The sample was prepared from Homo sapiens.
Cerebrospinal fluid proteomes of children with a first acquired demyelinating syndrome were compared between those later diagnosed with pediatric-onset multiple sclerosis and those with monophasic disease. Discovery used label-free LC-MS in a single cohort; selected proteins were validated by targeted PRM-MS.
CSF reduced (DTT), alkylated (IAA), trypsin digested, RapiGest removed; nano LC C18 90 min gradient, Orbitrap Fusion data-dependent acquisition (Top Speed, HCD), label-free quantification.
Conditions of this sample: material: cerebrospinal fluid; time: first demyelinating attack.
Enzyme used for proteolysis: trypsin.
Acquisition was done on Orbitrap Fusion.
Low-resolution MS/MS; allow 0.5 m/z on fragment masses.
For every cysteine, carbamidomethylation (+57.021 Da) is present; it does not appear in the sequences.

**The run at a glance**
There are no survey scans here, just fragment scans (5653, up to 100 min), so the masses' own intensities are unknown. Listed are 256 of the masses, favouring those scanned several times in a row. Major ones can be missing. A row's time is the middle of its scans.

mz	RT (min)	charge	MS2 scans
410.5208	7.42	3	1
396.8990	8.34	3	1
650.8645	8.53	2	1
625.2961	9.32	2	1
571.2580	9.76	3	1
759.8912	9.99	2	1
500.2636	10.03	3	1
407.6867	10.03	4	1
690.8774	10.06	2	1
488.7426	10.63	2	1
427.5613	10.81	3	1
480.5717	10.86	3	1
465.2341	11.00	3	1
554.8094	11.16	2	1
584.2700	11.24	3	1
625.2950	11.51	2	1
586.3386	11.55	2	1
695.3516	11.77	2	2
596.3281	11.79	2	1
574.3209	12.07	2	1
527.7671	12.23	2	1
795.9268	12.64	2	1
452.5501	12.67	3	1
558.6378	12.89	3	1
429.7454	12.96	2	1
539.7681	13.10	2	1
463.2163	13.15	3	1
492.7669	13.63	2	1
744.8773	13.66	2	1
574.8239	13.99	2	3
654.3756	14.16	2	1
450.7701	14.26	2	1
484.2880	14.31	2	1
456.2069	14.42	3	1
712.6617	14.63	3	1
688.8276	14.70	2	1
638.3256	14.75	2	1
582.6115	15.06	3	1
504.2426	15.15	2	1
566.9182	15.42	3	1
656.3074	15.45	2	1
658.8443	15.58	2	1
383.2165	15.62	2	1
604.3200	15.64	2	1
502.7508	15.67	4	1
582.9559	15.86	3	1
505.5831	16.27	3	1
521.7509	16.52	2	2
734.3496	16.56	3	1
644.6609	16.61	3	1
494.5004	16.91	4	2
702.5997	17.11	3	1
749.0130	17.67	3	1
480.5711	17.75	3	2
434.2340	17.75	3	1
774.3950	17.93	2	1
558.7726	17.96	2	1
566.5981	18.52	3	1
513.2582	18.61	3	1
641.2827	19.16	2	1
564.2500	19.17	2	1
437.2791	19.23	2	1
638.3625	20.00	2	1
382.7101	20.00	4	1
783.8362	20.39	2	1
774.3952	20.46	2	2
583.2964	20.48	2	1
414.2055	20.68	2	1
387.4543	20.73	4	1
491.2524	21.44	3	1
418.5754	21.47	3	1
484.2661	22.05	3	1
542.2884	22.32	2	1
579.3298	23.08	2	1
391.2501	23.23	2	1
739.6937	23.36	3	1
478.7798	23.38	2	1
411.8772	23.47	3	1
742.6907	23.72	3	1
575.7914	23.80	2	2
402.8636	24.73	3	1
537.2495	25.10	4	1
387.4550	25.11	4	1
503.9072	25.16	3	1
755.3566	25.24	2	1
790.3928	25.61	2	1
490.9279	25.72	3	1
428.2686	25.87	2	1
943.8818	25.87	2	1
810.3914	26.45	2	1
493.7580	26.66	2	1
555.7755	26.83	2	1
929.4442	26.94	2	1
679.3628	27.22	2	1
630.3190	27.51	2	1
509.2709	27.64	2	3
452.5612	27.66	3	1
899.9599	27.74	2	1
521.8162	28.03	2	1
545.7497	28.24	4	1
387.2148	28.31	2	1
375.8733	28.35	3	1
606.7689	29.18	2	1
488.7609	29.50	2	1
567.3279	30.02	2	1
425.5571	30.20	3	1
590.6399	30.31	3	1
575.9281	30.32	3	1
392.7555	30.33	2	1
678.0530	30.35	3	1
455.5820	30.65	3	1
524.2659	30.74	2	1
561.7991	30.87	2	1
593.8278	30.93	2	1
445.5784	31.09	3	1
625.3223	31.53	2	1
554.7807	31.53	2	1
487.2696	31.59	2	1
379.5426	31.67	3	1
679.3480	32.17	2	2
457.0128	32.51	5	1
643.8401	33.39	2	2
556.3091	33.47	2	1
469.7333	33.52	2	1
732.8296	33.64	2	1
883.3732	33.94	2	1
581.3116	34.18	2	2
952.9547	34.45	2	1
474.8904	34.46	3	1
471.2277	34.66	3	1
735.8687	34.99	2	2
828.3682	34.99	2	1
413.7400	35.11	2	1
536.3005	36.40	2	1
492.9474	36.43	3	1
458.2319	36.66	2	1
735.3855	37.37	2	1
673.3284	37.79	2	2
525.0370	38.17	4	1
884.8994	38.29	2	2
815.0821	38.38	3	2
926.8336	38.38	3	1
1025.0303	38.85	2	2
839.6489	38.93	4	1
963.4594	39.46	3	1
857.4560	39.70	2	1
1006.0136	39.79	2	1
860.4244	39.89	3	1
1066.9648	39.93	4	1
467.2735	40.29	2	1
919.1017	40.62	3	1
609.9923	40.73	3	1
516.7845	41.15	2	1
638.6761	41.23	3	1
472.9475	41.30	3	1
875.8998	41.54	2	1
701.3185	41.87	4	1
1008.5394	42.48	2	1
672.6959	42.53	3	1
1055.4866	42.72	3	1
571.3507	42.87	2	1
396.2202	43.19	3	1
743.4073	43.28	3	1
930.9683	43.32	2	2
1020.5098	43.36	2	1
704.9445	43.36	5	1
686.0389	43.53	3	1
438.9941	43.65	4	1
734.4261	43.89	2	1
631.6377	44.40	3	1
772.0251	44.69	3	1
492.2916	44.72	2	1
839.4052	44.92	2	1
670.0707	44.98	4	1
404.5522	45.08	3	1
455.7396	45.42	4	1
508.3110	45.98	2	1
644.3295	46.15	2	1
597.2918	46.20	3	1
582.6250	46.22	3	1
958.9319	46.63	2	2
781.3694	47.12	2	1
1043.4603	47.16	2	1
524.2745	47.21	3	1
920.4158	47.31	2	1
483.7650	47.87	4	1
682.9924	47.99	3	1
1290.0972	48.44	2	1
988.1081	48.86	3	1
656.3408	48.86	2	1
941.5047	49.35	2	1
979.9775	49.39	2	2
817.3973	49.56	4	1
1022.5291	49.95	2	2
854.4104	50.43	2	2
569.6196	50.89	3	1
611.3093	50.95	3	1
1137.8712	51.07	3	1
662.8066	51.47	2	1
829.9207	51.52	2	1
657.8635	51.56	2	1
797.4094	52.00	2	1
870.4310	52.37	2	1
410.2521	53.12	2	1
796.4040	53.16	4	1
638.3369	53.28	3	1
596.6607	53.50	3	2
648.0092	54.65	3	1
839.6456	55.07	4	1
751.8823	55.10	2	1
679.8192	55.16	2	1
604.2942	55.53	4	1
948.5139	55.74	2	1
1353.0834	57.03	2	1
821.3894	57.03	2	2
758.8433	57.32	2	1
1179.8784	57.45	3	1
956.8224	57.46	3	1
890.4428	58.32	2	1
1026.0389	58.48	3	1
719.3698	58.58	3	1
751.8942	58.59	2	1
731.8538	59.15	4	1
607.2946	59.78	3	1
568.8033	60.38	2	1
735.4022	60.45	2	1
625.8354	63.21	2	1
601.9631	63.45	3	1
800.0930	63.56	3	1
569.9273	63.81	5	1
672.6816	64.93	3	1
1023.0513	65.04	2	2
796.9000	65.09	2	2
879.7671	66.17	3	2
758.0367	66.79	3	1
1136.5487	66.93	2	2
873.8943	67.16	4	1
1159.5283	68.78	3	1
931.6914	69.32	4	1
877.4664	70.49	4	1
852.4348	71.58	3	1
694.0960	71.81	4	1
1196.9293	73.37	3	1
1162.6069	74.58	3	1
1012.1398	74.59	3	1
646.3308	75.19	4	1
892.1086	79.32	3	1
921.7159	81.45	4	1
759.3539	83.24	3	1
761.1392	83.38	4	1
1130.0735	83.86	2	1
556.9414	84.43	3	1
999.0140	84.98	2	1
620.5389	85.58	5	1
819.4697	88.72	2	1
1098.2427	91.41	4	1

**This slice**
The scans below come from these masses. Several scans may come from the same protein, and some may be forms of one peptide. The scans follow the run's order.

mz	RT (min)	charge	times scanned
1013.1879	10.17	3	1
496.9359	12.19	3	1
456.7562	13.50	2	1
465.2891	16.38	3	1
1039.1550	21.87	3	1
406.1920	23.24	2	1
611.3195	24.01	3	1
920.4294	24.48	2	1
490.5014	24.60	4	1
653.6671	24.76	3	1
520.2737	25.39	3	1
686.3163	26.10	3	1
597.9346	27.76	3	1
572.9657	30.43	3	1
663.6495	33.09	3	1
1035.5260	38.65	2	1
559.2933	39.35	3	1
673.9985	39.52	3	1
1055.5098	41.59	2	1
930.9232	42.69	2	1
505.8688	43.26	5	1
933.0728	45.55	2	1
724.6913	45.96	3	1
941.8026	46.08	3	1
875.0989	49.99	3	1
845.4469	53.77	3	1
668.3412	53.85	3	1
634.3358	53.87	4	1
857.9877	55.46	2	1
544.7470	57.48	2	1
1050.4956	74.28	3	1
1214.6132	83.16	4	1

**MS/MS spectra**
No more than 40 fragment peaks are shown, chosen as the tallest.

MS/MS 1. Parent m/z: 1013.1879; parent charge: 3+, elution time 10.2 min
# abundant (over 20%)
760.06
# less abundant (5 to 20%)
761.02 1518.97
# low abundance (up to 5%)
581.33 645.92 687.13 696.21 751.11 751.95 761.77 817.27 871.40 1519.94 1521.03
Possible identities:
- LPVHHFCVEKGTINYLCKFLGVYDK | tentative, 60%
- something unlisted | tentative, 40%
Interpreted peaks: 581.33 (y5) | 1518.97 (b13) | 760.06 (b13(2+)) | 751.11 (b13-H2O(2+))

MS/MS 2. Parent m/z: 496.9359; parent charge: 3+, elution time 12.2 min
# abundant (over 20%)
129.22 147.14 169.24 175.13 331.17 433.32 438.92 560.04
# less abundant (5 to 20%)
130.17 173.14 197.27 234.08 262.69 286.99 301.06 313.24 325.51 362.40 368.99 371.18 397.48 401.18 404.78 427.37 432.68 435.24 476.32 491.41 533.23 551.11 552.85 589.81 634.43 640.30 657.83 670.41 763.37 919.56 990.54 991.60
Possible identities:
- EKIQAIIDSCRR | tentative, 45%
- something unlisted | tentative, 55%
Interpreted peaks: 175.13 (y1) | 331.17 (y2) | 919.56 (y7) | 990.54 (y8) | 560.04 (y9(2+)) | 371.18 (b3) | 657.83 (b11(2+)) | 438.92 (b11(3+)) | 313.24 (y2-H2O) | 991.60 (y8 iso1)

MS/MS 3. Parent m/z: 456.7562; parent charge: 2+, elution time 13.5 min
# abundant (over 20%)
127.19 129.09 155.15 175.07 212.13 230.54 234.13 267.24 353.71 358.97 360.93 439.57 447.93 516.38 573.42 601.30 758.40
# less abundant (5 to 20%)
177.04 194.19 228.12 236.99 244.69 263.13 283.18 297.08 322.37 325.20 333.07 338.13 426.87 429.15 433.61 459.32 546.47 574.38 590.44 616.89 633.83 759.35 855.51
Possible identities:
- GPGKGPRPF | confident, 98%
Interpreted peaks: 263.13 (y2) | 516.38 (y4) | 573.42 (y5) | 758.40 (y7) | 855.51 (y8) | 155.15 (b2) | 212.13 (b3) | 194.19 (b3-H2O) | 127.19 (a2) | 447.93 (prec-H2O(2+)) | 574.38 (y5 iso1) | 759.35 (y7 iso1)

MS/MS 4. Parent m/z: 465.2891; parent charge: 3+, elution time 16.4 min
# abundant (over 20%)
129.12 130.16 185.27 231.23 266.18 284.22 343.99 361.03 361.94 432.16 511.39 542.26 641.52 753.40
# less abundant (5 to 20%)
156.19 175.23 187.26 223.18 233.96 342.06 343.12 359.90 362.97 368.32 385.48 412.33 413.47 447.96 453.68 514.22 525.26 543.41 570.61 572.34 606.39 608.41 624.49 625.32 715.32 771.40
Possible identities:
- QELPVRLANILK | tentative, 50%
- something unlisted | tentative, 50%
Interpreted peaks: 187.26 (y3(2+)) | 342.06 (y9(3+)) | 361.94 (b6(2+)) | 511.39 (b9(2+)) | 129.12 (y1-H2O) | 624.49 (b11(2+) or y11-H2O(2+))

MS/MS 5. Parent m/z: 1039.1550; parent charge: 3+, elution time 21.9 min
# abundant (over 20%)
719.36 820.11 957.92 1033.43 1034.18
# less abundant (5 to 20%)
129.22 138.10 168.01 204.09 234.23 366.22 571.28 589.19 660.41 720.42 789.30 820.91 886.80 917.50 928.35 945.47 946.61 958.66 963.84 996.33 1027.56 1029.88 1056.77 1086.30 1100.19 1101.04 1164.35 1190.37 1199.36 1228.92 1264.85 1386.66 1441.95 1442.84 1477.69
Possible identities:
- EDSKEAEKSGEATDGARPQALPEPMQESK | fairly confident, 90%
Interpreted peaks: 234.23 (y2) | 719.36 (y6) | 945.47 (y8) | 820.11 (y15(2+)) | 963.84 (y18(2+)) | 1056.77 (y20(2+)) | 1100.19 (y21(2+)) | 1164.35 (y22(2+)) | 1228.92 (y23(2+)) | 957.92 (y27(3+)) | 996.33 (y28(3+)) | 589.19 (b5) | 660.41 (b6) | 789.30 (b7) | 917.50 (b8) | 1477.69 (b14) | 1029.88 (b20(2+)) | 1086.30 (b21(2+)) | 1199.36 (b23(2+)) | 1441.95 (b27(2+)) | 129.22 (y1-H2O) | 571.28 (b5-H2O) | 1033.43 (prec-H2O(3+)) | 720.42 (y6 iso1) | 946.61 (y8 iso1)

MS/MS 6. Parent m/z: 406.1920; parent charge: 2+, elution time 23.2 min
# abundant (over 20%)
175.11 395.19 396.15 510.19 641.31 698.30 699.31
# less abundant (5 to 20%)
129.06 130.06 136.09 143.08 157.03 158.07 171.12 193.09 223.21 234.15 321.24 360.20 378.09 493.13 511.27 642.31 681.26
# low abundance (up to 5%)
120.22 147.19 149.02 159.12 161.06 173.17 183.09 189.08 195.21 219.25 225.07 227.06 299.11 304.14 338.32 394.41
Possible identities:
- LGMDGYR | confident, 99%
Interpreted peaks: 175.11 (y1) | 338.32 (y2) | 395.19 (y3) | 510.19 (y4) | 641.31 (y5) | 698.30 (y6) | 171.12 (b2) | 157.03 (y1-H2O) | 158.07 (y1-NH3) | 378.09 (y3-NH3) | 493.13 (y4-NH3) | 681.26 (y6-NH3) | 143.08 (a2) | 136.09 (imm(Y)) | 396.15 (y3 iso1) | 511.27 (y4 iso1) | 642.31 (y5 iso1) | 699.31 (y6 iso1)

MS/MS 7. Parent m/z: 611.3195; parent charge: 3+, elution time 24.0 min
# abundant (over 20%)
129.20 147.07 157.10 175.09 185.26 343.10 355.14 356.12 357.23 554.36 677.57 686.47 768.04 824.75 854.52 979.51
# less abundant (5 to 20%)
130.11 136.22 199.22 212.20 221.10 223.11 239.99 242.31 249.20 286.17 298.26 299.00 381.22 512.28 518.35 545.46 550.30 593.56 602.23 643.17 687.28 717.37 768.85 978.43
Possible identities:
- ALIYSTSNKHSWTPAR | confident, 99%
Interpreted peaks: 175.09 (y1) | 343.10 (y3) | 717.37 (y6) | 854.52 (y7) | 643.17 (y11(2+)) | 686.47 (y12(2+)) | 768.04 (y13(2+)) | 824.75 (y14(2+)) | 185.26 (b2) | 298.26 (b3) | 978.43 (b9) | 602.23 (b11(2+)) | 677.57 (y12-H2O(2+)) | 157.10 (a2 or y1-H2O) | 136.22 (imm(Y))

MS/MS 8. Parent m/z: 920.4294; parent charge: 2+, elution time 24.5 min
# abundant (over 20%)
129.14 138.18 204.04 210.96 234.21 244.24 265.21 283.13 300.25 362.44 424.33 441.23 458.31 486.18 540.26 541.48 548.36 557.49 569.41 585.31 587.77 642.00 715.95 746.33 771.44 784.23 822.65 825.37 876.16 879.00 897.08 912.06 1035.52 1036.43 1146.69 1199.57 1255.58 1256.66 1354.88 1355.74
Possible identities:
- GNQWVGYDDQESVKSK | confident, 99%
Interpreted peaks: 234.21 (y2) | 362.44 (y3) | 548.36 (y5) | 1035.52 (y9) | 1255.58 (y11) | 1354.88 (y12) | 300.25 (b3) | 486.18 (b4) | 585.31 (b5) | 129.14 (y1-H2O) | 283.13 (b3-NH3) | 1146.69 (b10-NH3) | 458.31 (a4) | 557.49 (a5) | 1036.43 (y9 iso1) | 1256.66 (y11 iso1) | 1355.74 (y12 iso1)

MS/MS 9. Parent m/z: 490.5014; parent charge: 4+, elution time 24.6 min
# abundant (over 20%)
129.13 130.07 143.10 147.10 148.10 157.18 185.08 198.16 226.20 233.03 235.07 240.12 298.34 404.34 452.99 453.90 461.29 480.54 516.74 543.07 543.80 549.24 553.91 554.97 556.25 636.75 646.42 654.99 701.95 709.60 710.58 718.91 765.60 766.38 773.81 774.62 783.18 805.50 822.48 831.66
Possible identities:
- LAIPQQSDFHNNRYQK | confident, 99%
Interpreted peaks: 147.10 (y1) | 822.48 (y6) | 553.91 (y8(2+)) | 654.99 (y10(2+)) | 718.91 (y11(2+)) | 783.18 (y12(2+)) | 831.66 (y13(2+)) | 554.97 (y13(3+)) | 185.08 (b2) | 298.34 (b3) | 198.16 (b4(2+)) | 129.13 (y1-H2O) | 805.50 (y6-NH3) | 773.81 (y12-H2O(2+)) | 157.18 (a2)

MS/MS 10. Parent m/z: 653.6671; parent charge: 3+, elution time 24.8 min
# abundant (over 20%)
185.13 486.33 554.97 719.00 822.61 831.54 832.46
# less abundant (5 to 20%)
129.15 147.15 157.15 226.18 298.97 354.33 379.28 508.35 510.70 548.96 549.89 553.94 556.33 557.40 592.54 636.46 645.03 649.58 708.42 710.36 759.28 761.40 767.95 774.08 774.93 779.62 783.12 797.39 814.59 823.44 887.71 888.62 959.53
Same neutral mass as scan 9, in a different charge state and at about the same time. Shared peaks include that scan's b2, y1, y8(2+), y11(2+), y12(2+), y13(2+) and y13(3+).
Possible identities:
- LAIPQQSDFHNNRYQK | confident, 99%
Interpreted peaks: 147.15 (y1) | 708.42 (y5) | 959.53 (y7) | 553.94 (y8(2+)) | 719.00 (y11(2+)) | 783.12 (y12(2+)) | 831.54 (y13(2+)) | 554.97 (y13(3+)) | 592.54 (y14(3+)) | 185.13 (b2) | 761.40 (b13(2+)) | 129.15 (y1-H2O) | 774.08 (y12-H2O(2+)) | 157.15 (a2) | 822.61 (y6 or y13-H2O(2+))

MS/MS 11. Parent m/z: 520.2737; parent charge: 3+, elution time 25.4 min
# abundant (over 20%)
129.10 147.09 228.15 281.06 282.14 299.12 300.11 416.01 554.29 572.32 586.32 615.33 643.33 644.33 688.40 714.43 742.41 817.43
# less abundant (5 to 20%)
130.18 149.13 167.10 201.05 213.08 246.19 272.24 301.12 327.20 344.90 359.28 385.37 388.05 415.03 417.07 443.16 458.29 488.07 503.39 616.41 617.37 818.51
Possible identities:
- AREAGSAVEAEELVK | confident, 99%
Interpreted peaks: 147.09 (y1) | 246.19 (y2) | 359.28 (y3) | 617.37 (y5) | 688.40 (y6) | 344.90 (y6(2+)) | 817.43 (y7) | 228.15 (b2) | 572.32 (b6) | 643.33 (b7) | 742.41 (b8) | 129.10 (y1-H2O) | 554.29 (b6-H2O) | 644.33 (b7 iso1) | 818.51 (y7 iso1)

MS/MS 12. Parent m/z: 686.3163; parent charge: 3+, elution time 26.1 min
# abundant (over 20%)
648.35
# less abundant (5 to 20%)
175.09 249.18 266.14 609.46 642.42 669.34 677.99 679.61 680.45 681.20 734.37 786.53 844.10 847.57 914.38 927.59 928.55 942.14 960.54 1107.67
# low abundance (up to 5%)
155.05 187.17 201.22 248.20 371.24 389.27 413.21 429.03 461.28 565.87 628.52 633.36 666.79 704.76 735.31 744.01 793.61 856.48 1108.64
Possible identities:
- DVRDYFMPCPGRGHGHR | fairly confident, 90%
Interpreted peaks: 175.09 (y1) | 565.87 (y10(2+)) | 704.76 (y12(2+)) | 786.53 (y13(2+)) | 844.10 (y14(2+)) | 648.35 (y16(3+)) | 371.24 (b3) | 927.59 (b7) | 942.14 (b16(2+)) | 187.17 (a2) | 680.45 (prec-H2O(3+))

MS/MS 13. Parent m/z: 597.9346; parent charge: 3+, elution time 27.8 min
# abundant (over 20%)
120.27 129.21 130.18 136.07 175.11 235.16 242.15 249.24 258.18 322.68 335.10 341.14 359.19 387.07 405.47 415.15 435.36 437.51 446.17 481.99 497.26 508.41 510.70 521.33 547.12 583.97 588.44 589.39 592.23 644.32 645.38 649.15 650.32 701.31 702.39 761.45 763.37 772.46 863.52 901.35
Possible identities:
- GRCFELQEAGPPDCR | confident, 99%
Interpreted peaks: 175.11 (y1) | 335.10 (y2) | 547.12 (y4) | 644.32 (y5) | 322.68 (y5(2+)) | 701.31 (y6) | 772.46 (y7) | 387.07 (y7(2+)) | 901.35 (y8) | 521.33 (b4) | 650.32 (b5) | 763.37 (b6) | 446.17 (b7(2+)) | 510.70 (b8(2+)) | 592.23 (prec-H2O(3+)) | 645.38 (y5 iso1) | 702.39 (y6 iso1)

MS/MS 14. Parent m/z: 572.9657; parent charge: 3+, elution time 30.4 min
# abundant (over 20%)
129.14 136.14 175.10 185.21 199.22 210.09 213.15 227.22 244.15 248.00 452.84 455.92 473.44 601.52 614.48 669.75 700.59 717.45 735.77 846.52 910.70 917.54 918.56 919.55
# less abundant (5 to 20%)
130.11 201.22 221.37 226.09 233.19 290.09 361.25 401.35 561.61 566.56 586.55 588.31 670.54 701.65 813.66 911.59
Possible identities:
- SCNQGPYPLVQAVKR | confident, 99%
Interpreted peaks: 175.10 (y1) | 473.44 (y4) | 601.52 (y5) | 700.59 (y6) | 813.66 (y7) | 910.70 (y8) | 455.92 (y8(2+)) | 614.48 (y11(2+)) | 735.77 (y13(2+)) | 452.84 (b8(2+) or y12(3+)) | 136.14 (imm(Y)) | 701.65 (y6 iso1) | 911.59 (y8 iso1)

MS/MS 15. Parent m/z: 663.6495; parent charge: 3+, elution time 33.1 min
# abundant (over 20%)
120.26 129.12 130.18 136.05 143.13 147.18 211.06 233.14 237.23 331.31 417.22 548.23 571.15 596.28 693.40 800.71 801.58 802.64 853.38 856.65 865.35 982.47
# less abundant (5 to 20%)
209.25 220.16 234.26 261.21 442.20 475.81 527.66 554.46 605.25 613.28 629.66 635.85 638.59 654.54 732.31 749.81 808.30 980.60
Possible identities:
- FIQSQDYQCSALMGGRK | confident, 99%
Interpreted peaks: 147.18 (y1) | 417.22 (y4) | 209.25 (y4(2+)) | 548.23 (y5) | 331.31 (y6(2+)) | 732.31 (y7) | 554.46 (y10(2+)) | 635.85 (y11(2+)) | 693.40 (y12(2+)) | 800.71 (y14(2+)) | 261.21 (b2) | 629.66 (b10(2+)) | 129.12 (y1-H2O) | 233.14 (a2) | 865.35 (y15(2+) or b7-NH3) | 120.26 (imm(F)) | 136.05 (imm(Y))

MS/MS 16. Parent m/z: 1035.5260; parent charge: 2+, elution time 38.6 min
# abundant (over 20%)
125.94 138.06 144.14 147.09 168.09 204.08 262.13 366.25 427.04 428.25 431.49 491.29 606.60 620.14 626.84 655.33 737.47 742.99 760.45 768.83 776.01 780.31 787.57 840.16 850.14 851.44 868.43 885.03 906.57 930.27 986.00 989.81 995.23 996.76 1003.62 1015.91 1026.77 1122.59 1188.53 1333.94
Possible identities:
- TTVM[Oxidation]VKNEDSLVFVQTDK | fairly confident, 90%
Interpreted peaks: 147.09 (y1) | 262.13 (y2) | 491.29 (y4) | 737.47 (y6) | 885.03 (y15(2+)) | 1333.94 (b12) | 1026.77 (prec-H2O(2+))

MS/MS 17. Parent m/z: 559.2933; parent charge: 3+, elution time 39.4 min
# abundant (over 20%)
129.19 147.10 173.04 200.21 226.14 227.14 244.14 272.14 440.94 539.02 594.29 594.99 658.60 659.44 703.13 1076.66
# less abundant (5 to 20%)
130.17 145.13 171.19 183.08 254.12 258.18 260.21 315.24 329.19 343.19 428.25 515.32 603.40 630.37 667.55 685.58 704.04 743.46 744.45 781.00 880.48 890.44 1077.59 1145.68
Possible identities:
- EASNSQNSQAKIITGK | fairly confident, 90%
Interpreted peaks: 147.10 (y1) | 594.29 (y11(2+)) | 1145.68 (b11) | 129.19 (y1-H2O) | 183.08 (b2-H2O) | 173.04 (a2) | 260.21 (a3)

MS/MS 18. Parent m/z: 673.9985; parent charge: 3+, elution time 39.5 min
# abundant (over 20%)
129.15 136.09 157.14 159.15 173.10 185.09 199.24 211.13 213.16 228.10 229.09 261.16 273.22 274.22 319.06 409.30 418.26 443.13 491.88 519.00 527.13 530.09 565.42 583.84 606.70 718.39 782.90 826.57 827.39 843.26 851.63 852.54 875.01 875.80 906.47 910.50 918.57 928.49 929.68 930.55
Possible identities:
- LASPSEETWITCDNKIR | fairly confident, 90%
Interpreted peaks: 906.47 (y7) | 718.39 (y11(2+)) | 782.90 (y12(2+)) | 826.57 (y13(2+)) | 875.01 (y14(2+)) | 583.84 (y14(3+)) | 918.57 (y15(2+)) | 185.09 (b2) | 157.14 (a2 or y1-H2O) | 159.15 (imm(W))

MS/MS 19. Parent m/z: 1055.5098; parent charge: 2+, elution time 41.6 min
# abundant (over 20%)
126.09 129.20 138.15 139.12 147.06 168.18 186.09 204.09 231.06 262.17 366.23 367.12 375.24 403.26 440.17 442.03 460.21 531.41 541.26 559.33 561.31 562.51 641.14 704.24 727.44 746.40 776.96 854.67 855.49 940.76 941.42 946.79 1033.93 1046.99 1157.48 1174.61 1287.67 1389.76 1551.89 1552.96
Possible identities:
- TEGDGVYTLNNEKQWIN[Deamidated]K | confident, 99%
Interpreted peaks: 147.06 (y1) | 262.17 (y2) | 375.24 (y3) | 561.31 (y4) | 1174.61 (y9) | 1287.67 (y10) | 1551.89 (y12) | 854.67 (y14(2+)) | 940.76 (y16(2+)) | 231.06 (b2) | 403.26 (b4) | 460.21 (b5) | 559.33 (b6) | 129.20 (y1-H2O) | 1157.48 (y9-NH3) | 442.03 (b5-H2O) | 541.26 (b6-H2O) | 704.24 (b7-H2O) | 1046.99 (prec-H2O(2+))

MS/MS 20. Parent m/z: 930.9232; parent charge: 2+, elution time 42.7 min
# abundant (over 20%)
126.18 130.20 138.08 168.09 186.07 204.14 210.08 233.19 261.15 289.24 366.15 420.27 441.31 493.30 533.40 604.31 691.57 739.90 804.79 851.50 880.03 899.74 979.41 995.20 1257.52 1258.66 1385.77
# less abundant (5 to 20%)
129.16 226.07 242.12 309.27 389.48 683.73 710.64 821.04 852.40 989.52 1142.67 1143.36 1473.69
Relative to scan 15, the neutral mass is about 128.09 Da lighter. Recurring here: scan 15's b2. Shifted by that mass: that scan's y4 to 289.24 (y3 here), y5 to 420.27 (y4 here).
Possible identities:
- FIQSQDYQCSALMGGR | confident, 99%
Interpreted peaks: 289.24 (y3) | 420.27 (y4) | 533.40 (y5) | 851.50 (y8) | 979.41 (y9) | 1142.67 (y10) | 1385.77 (y12) | 261.15 (b2) | 233.19 (a2) | 604.31 (b5 or y6) | 1257.52 (y11 or b10) | 852.40 (y8 iso1)

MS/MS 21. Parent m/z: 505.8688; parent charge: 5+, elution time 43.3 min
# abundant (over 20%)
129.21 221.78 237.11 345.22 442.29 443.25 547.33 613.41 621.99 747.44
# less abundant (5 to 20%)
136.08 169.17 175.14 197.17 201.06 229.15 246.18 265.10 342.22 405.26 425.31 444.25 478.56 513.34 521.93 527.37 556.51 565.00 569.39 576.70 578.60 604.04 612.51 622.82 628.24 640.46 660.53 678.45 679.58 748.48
Possible identities:
- QEDMKGHFSISIPVKSDIAPVAR | fairly confident, 90%
Interpreted peaks: 175.14 (y1) | 246.18 (y2) | 345.22 (y3) | 442.29 (y4) | 221.78 (y4(2+)) | 513.34 (y5) | 229.15 (y2-NH3) | 425.31 (y4-NH3) | 621.99 (b11-H2O(2+)) | 678.45 (b12-H2O(2+)) | 443.25 (y4 iso1)

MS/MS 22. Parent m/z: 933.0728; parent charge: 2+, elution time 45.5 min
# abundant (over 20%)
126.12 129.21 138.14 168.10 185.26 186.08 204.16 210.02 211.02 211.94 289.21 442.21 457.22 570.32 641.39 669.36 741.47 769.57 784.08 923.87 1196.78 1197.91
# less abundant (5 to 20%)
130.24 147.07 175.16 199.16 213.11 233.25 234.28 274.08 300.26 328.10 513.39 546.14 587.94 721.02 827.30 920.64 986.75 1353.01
Possible identities:
- LVDGKGVPIPNKVIFIR | confident, 99%
Interpreted peaks: 175.16 (y1) | 986.75 (y8) | 1196.78 (y10) | 1353.01 (y12) | 769.57 (y14(2+)) | 827.30 (y15(2+)) | 328.10 (b3) | 513.39 (b5) | 570.32 (b6) | 669.36 (b7) | 546.14 (b11(2+)) | 185.26 (a2) | 300.26 (a3) | 641.39 (a7) | 923.87 (prec-H2O(2+)) | 1197.91 (y10 iso1)

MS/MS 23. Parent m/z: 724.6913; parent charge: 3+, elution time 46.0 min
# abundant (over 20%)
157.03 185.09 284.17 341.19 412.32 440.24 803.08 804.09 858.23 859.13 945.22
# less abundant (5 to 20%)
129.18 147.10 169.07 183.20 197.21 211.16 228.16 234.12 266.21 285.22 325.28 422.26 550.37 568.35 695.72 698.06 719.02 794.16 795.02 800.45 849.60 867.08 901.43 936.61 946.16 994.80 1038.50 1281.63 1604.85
Possible identities:
- SPVGVQPILNEHTFCAGMSK | confident, 99%
Interpreted peaks: 147.10 (y1) | 234.12 (y2) | 183.20 (y3(2+)) | 422.26 (y4) | 800.45 (y7) | 901.43 (y8) | 1038.50 (y9) | 1281.63 (y11) | 698.06 (y12(2+)) | 1604.85 (y14) | 803.08 (y14(2+)) | 945.22 (y17(2+)) | 994.80 (y18(2+)) | 695.72 (y19(3+)) | 185.09 (b2) | 284.17 (b3) | 341.19 (b4) | 440.24 (b5) | 568.35 (b6) | 129.18 (y1-H2O) | 266.21 (b3-H2O) | 550.37 (b6-H2O) | 157.03 (a2) | 412.32 (a5) | 719.02 (prec-H2O(3+))

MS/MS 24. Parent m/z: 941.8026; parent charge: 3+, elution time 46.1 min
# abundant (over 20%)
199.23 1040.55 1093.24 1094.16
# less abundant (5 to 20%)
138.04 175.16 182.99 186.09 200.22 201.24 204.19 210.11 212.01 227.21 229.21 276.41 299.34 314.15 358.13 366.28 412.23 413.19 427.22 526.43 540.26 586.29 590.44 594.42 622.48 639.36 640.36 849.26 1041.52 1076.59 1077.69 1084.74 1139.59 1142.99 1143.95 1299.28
Possible identities:
- ILGQQVPYATKGNQWVGYDDQESVK | fairly confident, 90%
Interpreted peaks: 590.44 (y5) | 1040.55 (y9) | 1139.59 (y10) | 1093.24 (y19(2+)) | 1142.99 (y20(2+)) | 1299.28 (y23(2+)) | 227.21 (b2) | 412.23 (b4) | 540.26 (b5) | 639.36 (b6) | 229.21 (y2-NH3) | 622.48 (b6-NH3) | 199.23 (a2) | 1041.52 (y9 iso1)

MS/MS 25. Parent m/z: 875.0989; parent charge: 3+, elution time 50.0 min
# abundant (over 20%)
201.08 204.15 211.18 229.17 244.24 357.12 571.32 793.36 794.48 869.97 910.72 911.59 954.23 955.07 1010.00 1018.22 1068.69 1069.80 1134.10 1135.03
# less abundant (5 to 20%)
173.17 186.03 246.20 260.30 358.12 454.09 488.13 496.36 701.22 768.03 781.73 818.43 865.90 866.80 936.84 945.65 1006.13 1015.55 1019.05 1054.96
Possible identities:
- DIQMTQTPSSLSASLGDRVTISCR | fairly confident, 90%
Interpreted peaks: 768.03 (y14(2+)) | 954.23 (y18(2+)) | 1018.22 (y19(2+)) | 1068.69 (y20(2+)) | 1134.10 (y21(2+)) | 229.17 (b2) | 357.12 (b3) | 488.13 (b4) | 818.43 (b7) | 211.18 (b2-H2O) | 571.32 (b5-H2O) | 201.08 (a2)

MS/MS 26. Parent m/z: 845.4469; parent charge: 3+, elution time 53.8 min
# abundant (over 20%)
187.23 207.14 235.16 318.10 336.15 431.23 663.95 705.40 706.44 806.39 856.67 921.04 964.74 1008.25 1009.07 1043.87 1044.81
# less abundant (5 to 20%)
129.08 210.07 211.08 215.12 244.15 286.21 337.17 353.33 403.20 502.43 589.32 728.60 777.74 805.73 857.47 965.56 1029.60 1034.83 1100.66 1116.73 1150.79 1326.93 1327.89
Possible identities:
- SFTLASSETGVGAPISGPGIPGRFTK | confident, 99%
Interpreted peaks: 705.40 (y6) | 353.33 (y6(2+)) | 1029.60 (y10) | 1116.73 (y11) | 1326.93 (y13) | 663.95 (y13(2+)) | 777.74 (y16(2+)) | 856.67 (y18(2+)) | 921.04 (y19(2+)) | 964.74 (y20(2+)) | 1008.25 (y21(2+)) | 1043.87 (y22(2+)) | 1150.79 (y24(2+)) | 235.16 (b2) | 336.15 (b3) | 129.08 (y1-H2O) | 1034.83 (y22-H2O(2+)) | 318.10 (b3-H2O) | 431.23 (b4-H2O) | 589.32 (b6-H2O) | 207.14 (a2) | 806.39 (y17(2+) or b8-NH3) | 706.44 (y6 iso1) | 1327.89 (y13 iso1)

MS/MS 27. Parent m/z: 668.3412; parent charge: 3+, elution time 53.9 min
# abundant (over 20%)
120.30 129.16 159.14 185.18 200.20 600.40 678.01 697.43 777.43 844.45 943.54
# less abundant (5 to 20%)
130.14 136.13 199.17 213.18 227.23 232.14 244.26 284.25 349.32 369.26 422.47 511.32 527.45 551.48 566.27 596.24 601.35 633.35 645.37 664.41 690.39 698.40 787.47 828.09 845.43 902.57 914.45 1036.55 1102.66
Possible identities:
- AKMGNFPWQVFTNIHGR | confident, 99%
Interpreted peaks: 232.14 (y2) | 369.26 (y3) | 185.18 (y3(2+)) | 697.43 (y6) | 349.32 (y6(2+)) | 844.45 (y7) | 943.54 (y8) | 678.01 (y11(2+)) | 902.57 (y15(2+)) | 200.20 (b2) | 527.45 (y9-H2O(2+)) | 828.09 (y14-H2O(2+)) | 914.45 (b8-H2O) | 596.24 (y5 or y15-H2O(3+)) | 159.14 (imm(W)) | 698.40 (y6 iso1) | 845.43 (y7 iso1)

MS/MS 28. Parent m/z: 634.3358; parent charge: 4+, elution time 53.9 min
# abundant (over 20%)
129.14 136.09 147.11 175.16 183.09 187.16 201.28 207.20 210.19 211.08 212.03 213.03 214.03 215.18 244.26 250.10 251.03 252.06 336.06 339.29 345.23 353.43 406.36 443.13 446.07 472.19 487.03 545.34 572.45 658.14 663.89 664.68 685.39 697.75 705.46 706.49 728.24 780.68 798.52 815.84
Same neutral mass as scan 26, at another charge and at about the same time. Recurring here: scan 26's b3, y6, y6(2+) and y13(2+).
Possible identities:
- SFTLASSETGVGAPISGPGIPGRFTK | tentative, 60%
- something unlisted | tentative, 40%
Interpreted peaks: 147.11 (y1) | 705.46 (y6) | 353.43 (y6(2+)) | 487.03 (y9(2+)) | 663.89 (y13(2+)) | 443.13 (y13(3+)) | 728.24 (y15(2+)) | 336.06 (b3) | 129.14 (y1-H2O) | 207.20 (a2)

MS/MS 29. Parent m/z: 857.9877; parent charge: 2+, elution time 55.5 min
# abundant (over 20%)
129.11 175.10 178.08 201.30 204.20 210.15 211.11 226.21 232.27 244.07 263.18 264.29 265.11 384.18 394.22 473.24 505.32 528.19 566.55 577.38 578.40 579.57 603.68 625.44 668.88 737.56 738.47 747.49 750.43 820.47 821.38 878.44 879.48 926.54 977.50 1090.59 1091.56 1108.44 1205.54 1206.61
Possible identities:
- LGAPASKLVMGIPTFGR | confident, 99%
Interpreted peaks: 175.10 (y1) | 232.27 (y2) | 577.38 (y5) | 747.49 (y7) | 878.44 (y8) | 977.50 (y9) | 1090.59 (y10) | 737.56 (y14(2+)) | 625.44 (b7) | 668.88 (b14(2+)) | 820.47 (b9-NH3) | 578.40 (y5 iso1) | 1091.56 (y10 iso1)

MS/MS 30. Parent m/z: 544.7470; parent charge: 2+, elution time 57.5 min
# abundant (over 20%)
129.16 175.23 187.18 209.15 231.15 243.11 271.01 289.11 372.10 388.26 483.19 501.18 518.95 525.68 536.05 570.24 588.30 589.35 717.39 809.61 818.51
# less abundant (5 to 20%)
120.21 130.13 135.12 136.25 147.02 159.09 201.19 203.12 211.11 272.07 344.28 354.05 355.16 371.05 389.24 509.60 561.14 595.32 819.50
Possible identities:
- QQDESAPADK | fairly confident, 90%
Interpreted peaks: 147.02 (y1) | 588.30 (y6) | 717.39 (y7) | 372.10 (b3) | 129.16 (y1-H2O) | 354.05 (b3-H2O) | 355.16 (b3-NH3) | 483.19 (b4-H2O) | 344.28 (a3) | 501.18 (y5 or b4) | 570.24 (b5-H2O or y6-H2O) | 536.05 (prec-H2O(2+)) | 589.35 (y6 iso1)

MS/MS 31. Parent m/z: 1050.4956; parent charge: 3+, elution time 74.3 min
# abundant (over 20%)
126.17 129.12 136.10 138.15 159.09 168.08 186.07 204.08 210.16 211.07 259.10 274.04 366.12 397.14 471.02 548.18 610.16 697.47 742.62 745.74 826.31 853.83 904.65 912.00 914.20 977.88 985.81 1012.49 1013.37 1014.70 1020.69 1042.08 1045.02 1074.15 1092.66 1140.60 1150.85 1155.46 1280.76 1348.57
Possible identities:
- LGMDGYRGISLANWMCLAKWESGYNTR | fairly confident, 90%
Interpreted peaks: 610.16 (y5) | 697.47 (y6) | 826.31 (y7) | 1012.49 (y8) | 1140.60 (y9) | 1150.85 (y19(2+)) | 912.00 (y23(3+)) | 397.14 (b7(2+)) | 1348.57 (b13) | 904.65 (b16-H2O(2+)) | 274.04 (a3) | 136.10 (imm(Y)) | 159.09 (imm(W)) | 1013.37 (y8 iso1)

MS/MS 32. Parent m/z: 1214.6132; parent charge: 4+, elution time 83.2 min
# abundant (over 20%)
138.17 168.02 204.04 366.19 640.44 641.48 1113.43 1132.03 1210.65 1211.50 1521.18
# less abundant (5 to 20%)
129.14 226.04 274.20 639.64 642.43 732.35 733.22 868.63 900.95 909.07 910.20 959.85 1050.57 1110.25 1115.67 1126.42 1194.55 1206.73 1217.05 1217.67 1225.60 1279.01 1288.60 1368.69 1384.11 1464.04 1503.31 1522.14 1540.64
Possible identities:
- FGQEQCVQWLHLLSLSVVCCIFITQPLMVCLM[Oxidation]ALGFAWKR | tentative, 55%
- something unlisted | tentative, 45%
Interpreted peaks: 1368.69 (y11) | 732.35 (b6-H2O) | 733.22 (b6-NH3)

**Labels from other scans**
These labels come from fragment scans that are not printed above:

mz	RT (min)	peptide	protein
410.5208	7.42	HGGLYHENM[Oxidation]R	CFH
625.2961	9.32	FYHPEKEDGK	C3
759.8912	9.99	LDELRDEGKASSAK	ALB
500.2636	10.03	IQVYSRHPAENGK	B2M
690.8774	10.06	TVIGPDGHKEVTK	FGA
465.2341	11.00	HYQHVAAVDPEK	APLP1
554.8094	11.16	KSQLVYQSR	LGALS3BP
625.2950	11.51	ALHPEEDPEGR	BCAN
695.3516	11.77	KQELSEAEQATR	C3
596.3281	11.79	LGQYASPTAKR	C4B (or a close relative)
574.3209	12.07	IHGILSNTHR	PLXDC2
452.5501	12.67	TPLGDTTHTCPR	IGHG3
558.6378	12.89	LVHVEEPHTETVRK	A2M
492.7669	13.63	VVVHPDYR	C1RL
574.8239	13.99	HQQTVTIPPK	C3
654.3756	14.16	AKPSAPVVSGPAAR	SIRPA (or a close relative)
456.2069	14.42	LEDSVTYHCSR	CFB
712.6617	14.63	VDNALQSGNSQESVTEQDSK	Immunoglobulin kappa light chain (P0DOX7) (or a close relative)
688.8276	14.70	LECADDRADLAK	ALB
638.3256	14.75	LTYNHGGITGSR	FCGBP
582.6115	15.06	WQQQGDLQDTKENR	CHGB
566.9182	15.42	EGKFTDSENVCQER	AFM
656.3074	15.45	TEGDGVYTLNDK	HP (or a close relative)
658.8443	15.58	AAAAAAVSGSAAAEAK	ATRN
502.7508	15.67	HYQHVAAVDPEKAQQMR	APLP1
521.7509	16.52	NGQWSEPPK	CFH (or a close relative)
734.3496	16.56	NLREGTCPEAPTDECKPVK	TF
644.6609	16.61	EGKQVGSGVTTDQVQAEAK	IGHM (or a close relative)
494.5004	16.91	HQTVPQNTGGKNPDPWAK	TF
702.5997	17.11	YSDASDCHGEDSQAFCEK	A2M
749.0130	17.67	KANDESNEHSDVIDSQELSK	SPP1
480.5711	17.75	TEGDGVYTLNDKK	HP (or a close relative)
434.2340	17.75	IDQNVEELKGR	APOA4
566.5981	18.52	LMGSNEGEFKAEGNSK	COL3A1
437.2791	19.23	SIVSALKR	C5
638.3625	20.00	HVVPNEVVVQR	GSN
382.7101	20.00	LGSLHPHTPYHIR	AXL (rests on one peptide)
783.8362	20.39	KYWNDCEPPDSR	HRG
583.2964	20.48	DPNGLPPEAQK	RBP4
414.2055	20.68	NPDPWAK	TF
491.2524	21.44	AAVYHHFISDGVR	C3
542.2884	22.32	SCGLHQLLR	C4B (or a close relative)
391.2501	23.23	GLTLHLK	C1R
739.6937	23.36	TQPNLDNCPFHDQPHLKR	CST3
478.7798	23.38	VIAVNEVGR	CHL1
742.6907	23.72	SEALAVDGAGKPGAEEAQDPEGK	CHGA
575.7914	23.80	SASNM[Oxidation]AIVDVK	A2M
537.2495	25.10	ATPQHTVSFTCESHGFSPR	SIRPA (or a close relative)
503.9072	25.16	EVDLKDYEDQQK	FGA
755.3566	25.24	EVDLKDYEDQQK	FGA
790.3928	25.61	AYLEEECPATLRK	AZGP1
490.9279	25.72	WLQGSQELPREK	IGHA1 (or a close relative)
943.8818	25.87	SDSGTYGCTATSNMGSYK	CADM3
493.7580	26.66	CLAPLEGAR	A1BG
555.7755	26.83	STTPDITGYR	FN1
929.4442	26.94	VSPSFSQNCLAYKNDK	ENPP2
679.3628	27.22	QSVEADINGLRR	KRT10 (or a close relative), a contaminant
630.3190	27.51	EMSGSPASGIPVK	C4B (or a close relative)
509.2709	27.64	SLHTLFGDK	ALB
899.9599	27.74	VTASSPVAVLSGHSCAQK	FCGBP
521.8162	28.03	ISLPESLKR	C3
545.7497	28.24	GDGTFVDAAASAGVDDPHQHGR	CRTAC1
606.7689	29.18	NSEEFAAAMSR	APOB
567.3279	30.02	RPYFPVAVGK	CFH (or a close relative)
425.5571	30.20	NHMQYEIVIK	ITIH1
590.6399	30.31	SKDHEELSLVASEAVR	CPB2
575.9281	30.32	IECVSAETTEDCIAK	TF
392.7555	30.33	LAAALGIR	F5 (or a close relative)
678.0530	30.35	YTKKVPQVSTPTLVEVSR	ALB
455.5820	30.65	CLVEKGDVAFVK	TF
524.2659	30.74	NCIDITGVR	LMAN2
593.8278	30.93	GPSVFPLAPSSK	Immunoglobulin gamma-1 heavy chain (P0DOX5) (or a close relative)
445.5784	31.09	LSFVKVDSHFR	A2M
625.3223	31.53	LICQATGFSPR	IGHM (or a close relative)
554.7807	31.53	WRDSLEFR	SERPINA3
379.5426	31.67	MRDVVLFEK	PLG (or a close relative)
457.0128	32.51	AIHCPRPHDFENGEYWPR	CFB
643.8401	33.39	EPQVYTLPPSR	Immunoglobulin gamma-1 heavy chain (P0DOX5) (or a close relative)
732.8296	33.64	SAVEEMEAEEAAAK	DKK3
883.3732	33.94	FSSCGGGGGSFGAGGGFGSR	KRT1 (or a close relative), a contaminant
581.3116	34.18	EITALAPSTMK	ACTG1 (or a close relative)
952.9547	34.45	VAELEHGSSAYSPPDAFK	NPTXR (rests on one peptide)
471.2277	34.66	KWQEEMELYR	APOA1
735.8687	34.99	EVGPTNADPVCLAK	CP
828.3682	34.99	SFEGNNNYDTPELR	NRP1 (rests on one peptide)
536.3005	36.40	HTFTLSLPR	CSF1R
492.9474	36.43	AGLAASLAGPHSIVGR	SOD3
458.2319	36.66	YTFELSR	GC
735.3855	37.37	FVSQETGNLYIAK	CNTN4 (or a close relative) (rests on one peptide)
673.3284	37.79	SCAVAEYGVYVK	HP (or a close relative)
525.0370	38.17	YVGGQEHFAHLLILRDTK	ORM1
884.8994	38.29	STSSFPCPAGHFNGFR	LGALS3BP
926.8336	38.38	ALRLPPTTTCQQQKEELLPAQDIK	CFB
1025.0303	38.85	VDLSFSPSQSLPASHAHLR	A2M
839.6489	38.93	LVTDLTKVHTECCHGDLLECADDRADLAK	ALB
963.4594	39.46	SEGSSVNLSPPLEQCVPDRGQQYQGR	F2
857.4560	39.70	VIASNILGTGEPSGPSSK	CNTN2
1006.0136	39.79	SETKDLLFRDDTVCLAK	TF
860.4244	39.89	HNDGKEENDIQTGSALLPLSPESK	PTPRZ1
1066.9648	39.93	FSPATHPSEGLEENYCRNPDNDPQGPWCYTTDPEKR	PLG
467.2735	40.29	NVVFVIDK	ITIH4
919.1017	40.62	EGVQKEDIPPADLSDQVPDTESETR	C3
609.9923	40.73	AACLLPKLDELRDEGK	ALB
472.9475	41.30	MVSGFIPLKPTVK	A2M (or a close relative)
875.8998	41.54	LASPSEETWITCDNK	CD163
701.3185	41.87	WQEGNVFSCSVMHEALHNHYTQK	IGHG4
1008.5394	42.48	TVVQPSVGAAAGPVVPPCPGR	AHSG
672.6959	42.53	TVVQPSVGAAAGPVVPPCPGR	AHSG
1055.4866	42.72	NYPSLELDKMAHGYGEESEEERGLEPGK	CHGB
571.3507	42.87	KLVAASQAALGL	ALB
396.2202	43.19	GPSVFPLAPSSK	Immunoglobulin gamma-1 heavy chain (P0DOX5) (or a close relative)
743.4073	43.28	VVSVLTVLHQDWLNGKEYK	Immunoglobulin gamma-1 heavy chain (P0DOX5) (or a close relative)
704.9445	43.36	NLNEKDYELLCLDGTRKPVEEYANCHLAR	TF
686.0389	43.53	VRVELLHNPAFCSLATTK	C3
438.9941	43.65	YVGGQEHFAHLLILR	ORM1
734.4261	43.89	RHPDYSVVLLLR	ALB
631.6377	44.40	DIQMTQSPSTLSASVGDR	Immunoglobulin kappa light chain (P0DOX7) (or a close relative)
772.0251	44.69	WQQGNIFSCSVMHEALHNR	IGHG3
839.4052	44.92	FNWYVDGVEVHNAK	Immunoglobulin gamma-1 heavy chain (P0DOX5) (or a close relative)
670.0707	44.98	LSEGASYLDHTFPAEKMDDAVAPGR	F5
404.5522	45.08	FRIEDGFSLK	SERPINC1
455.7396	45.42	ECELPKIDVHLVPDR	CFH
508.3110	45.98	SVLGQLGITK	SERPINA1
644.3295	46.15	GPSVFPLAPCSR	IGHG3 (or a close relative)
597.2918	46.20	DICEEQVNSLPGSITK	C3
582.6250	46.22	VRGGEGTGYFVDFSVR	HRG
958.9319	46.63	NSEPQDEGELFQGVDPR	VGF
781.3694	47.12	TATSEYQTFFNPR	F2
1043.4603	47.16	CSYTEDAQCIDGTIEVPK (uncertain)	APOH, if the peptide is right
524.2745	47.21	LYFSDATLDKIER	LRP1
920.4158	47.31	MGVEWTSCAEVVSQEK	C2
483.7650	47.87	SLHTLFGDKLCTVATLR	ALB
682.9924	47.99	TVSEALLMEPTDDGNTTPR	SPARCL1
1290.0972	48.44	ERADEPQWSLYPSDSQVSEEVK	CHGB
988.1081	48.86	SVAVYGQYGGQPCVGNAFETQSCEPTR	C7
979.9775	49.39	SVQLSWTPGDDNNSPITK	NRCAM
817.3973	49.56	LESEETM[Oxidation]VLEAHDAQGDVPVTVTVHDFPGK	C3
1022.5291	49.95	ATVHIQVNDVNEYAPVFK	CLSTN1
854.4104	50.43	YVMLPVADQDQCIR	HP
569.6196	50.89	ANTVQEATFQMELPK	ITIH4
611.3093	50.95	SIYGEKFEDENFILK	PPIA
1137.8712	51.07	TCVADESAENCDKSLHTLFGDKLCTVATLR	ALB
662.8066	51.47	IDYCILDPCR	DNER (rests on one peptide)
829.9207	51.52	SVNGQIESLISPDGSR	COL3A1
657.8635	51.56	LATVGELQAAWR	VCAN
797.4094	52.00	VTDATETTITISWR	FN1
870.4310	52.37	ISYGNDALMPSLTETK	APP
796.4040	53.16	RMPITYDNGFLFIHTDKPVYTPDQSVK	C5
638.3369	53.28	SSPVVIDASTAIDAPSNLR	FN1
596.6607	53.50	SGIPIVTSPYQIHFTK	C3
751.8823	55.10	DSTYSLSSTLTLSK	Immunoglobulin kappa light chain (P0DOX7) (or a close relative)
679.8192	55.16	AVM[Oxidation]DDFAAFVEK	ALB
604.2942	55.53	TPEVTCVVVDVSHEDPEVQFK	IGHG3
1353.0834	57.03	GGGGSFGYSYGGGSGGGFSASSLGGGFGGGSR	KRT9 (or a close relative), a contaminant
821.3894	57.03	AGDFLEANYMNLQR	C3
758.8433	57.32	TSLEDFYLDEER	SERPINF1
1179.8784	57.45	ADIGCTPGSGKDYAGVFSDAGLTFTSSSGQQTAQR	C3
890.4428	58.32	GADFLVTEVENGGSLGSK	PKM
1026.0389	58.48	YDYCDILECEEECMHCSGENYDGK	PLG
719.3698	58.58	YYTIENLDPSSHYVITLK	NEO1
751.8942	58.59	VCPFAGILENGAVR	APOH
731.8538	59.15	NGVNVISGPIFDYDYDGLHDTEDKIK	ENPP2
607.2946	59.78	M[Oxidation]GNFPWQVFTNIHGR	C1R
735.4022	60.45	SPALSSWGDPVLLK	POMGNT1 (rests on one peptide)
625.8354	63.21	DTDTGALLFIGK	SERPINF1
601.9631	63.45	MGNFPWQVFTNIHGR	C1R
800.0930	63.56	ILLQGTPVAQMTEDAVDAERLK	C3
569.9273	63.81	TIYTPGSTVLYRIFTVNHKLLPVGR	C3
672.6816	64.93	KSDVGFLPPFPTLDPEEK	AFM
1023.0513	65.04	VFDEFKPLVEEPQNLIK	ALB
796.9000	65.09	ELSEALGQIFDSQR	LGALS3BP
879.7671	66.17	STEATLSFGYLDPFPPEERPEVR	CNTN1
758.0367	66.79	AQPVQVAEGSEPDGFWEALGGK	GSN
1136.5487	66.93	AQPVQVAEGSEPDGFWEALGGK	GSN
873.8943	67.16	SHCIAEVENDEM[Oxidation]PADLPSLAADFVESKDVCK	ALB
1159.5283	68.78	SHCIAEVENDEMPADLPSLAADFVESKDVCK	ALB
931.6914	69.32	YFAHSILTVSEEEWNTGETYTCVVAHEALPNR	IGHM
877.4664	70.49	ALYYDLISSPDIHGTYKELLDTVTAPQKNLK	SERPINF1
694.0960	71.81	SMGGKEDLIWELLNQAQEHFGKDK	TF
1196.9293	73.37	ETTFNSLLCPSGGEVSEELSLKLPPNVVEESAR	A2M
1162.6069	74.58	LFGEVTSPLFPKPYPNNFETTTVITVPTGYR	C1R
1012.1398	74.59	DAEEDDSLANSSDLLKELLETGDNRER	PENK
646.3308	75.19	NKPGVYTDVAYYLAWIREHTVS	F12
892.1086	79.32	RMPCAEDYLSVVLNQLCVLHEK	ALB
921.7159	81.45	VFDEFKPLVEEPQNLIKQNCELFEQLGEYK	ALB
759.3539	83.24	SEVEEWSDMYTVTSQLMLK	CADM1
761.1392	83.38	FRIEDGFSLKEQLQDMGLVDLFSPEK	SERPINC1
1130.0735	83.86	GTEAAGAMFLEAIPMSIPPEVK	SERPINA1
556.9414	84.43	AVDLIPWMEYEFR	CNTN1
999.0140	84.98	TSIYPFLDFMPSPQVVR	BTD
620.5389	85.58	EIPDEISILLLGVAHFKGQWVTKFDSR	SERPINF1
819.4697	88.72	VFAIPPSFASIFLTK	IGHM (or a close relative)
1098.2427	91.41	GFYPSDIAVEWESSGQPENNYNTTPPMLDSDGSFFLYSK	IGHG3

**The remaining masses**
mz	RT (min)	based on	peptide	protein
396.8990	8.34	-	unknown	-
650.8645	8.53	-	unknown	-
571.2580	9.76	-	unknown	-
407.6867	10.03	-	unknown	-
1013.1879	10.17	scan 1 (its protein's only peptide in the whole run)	LPVHHFCVEKGTINYLCKFLGVYDK (uncertain)	SLFN12L, if the peptide is right (rests on one peptide)
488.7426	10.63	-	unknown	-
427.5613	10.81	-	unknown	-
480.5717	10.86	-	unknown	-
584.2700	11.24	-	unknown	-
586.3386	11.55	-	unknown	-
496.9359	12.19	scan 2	EKIQAIIDSCRR (only a guess)	NOL4, if the peptide is right
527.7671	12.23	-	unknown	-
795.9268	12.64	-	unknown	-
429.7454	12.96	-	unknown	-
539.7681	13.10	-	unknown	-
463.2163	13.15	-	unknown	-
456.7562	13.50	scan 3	GPGKGPRPF	HRG
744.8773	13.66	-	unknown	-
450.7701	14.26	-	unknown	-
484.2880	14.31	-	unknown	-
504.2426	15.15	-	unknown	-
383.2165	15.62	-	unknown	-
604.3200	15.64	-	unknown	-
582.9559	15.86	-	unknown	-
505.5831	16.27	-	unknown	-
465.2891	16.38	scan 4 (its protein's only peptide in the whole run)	QELPVRLANILK (uncertain)	PDK4, if the peptide is right (rests on one peptide)
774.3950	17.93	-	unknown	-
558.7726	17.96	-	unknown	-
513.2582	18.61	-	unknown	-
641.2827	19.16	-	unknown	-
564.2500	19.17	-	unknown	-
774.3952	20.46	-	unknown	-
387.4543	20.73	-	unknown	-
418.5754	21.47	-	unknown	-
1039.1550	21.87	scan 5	EDSKEAEKSGEATDGARPQALPEPMQESK	CHGA
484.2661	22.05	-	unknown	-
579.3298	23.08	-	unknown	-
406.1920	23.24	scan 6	LGMDGYR	LYZ
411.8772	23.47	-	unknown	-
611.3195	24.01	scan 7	ALIYSTSNKHSWTPAR	IGLV7-43
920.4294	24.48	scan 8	GNQWVGYDDQESVKSK	CHI3L1
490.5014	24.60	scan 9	LAIPQQSDFHNNRYQK	CSF1R
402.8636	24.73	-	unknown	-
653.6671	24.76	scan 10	LAIPQQSDFHNNRYQK	CSF1R
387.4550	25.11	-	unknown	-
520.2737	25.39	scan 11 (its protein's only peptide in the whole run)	AREAGSAVEAEELVK	CSPG5 (rests on one peptide)
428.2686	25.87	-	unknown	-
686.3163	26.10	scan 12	DVRDYFMPCPGRGHGHR	HPX
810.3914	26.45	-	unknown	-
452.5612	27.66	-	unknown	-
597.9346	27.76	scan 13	GRCFELQEAGPPDCR	ENPP2
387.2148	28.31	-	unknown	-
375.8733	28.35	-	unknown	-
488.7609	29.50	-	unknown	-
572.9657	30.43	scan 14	SCNQGPYPLVQAVKR	CHI3L2
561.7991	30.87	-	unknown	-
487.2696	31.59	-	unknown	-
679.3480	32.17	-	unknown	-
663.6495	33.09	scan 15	FIQSQDYQCSALMGGRK	CSF1R
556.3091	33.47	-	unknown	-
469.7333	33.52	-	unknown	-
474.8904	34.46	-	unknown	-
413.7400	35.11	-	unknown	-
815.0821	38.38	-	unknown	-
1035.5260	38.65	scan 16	TTVM[Oxidation]VKNEDSLVFVQTDK	A2M
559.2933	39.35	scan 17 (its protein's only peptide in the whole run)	EASNSQNSQAKIITGK	XIRP2 (rests on one peptide)
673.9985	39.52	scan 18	LASPSEETWITCDNKIR	CD163
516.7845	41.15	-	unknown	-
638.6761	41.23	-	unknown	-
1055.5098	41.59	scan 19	TEGDGVYTLNNEKQWIN[Deamidated]K	HP
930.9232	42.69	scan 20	FIQSQDYQCSALMGGR	CSF1R
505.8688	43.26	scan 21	QEDMKGHFSISIPVKSDIAPVAR	A2M
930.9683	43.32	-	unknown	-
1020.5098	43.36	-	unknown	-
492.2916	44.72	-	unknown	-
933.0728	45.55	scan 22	LVDGKGVPIPNKVIFIR	A2M
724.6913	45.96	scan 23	SPVGVQPILNEHTFCAGMSK	HP
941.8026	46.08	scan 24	ILGQQVPYATKGNQWVGYDDQESVK	CHI3L1
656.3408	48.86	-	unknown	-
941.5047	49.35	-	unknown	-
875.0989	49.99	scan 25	DIQMTQTPSSLSASLGDRVTISCR	-
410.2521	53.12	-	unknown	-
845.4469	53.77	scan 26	SFTLASSETGVGAPISGPGIPGRFTK	CHI3L1
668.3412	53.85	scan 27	AKMGNFPWQVFTNIHGR	C1R
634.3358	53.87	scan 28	SFTLASSETGVGAPISGPGIPGRFTK (uncertain)	CHI3L1, if the peptide is right
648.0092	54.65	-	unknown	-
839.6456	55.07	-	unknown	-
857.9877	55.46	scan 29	LGAPASKLVMGIPTFGR	CHI3L1
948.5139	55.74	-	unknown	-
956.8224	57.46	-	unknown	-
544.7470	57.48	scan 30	QQDESAPADK	NOL4
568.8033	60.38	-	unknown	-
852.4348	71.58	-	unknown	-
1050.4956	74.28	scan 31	LGMDGYRGISLANWMCLAKWESGYNTR	LYZ
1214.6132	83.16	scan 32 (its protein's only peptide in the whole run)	FGQEQCVQWLHLLSLSVVCCIFITQPLMVCLM[Oxidation]ALGFAWKR (uncertain)	PKD1L1, if the peptide is right (rests on one peptide)

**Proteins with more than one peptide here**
- Scans 6 and 31: 2 peptides of Lysozyme C (LYZ, P61626). These scans cover residues 33-59 of its 148 residues.
- Scans 8, 24, 26 and 29: 4 peptides of Chitinase-3-like protein 1 (CHI3L1, P36222). These scans cover residues 247-289 and 311-337 of its 383 residues. Scan 28 may belong here too.
- Scans 9, 10, 15 and 20: 3 peptides of Macrophage colony-stimulating factor 1 receptor (CSF1R, P07333). These scans cover residues 169-185 and 244-259 of its 972 residues.
- Scans 16, 21 and 22: 3 peptides of Alpha-2-macroglobulin (A2M, P01023). These scans cover residues 118-135, 371-387 and 517-539 of its 1474 residues.
- Scans 19 and 23: 2 peptides of Haptoglobin (HP, P00738). These scans cover residues 119-136 and 326-345 of its 406 residues.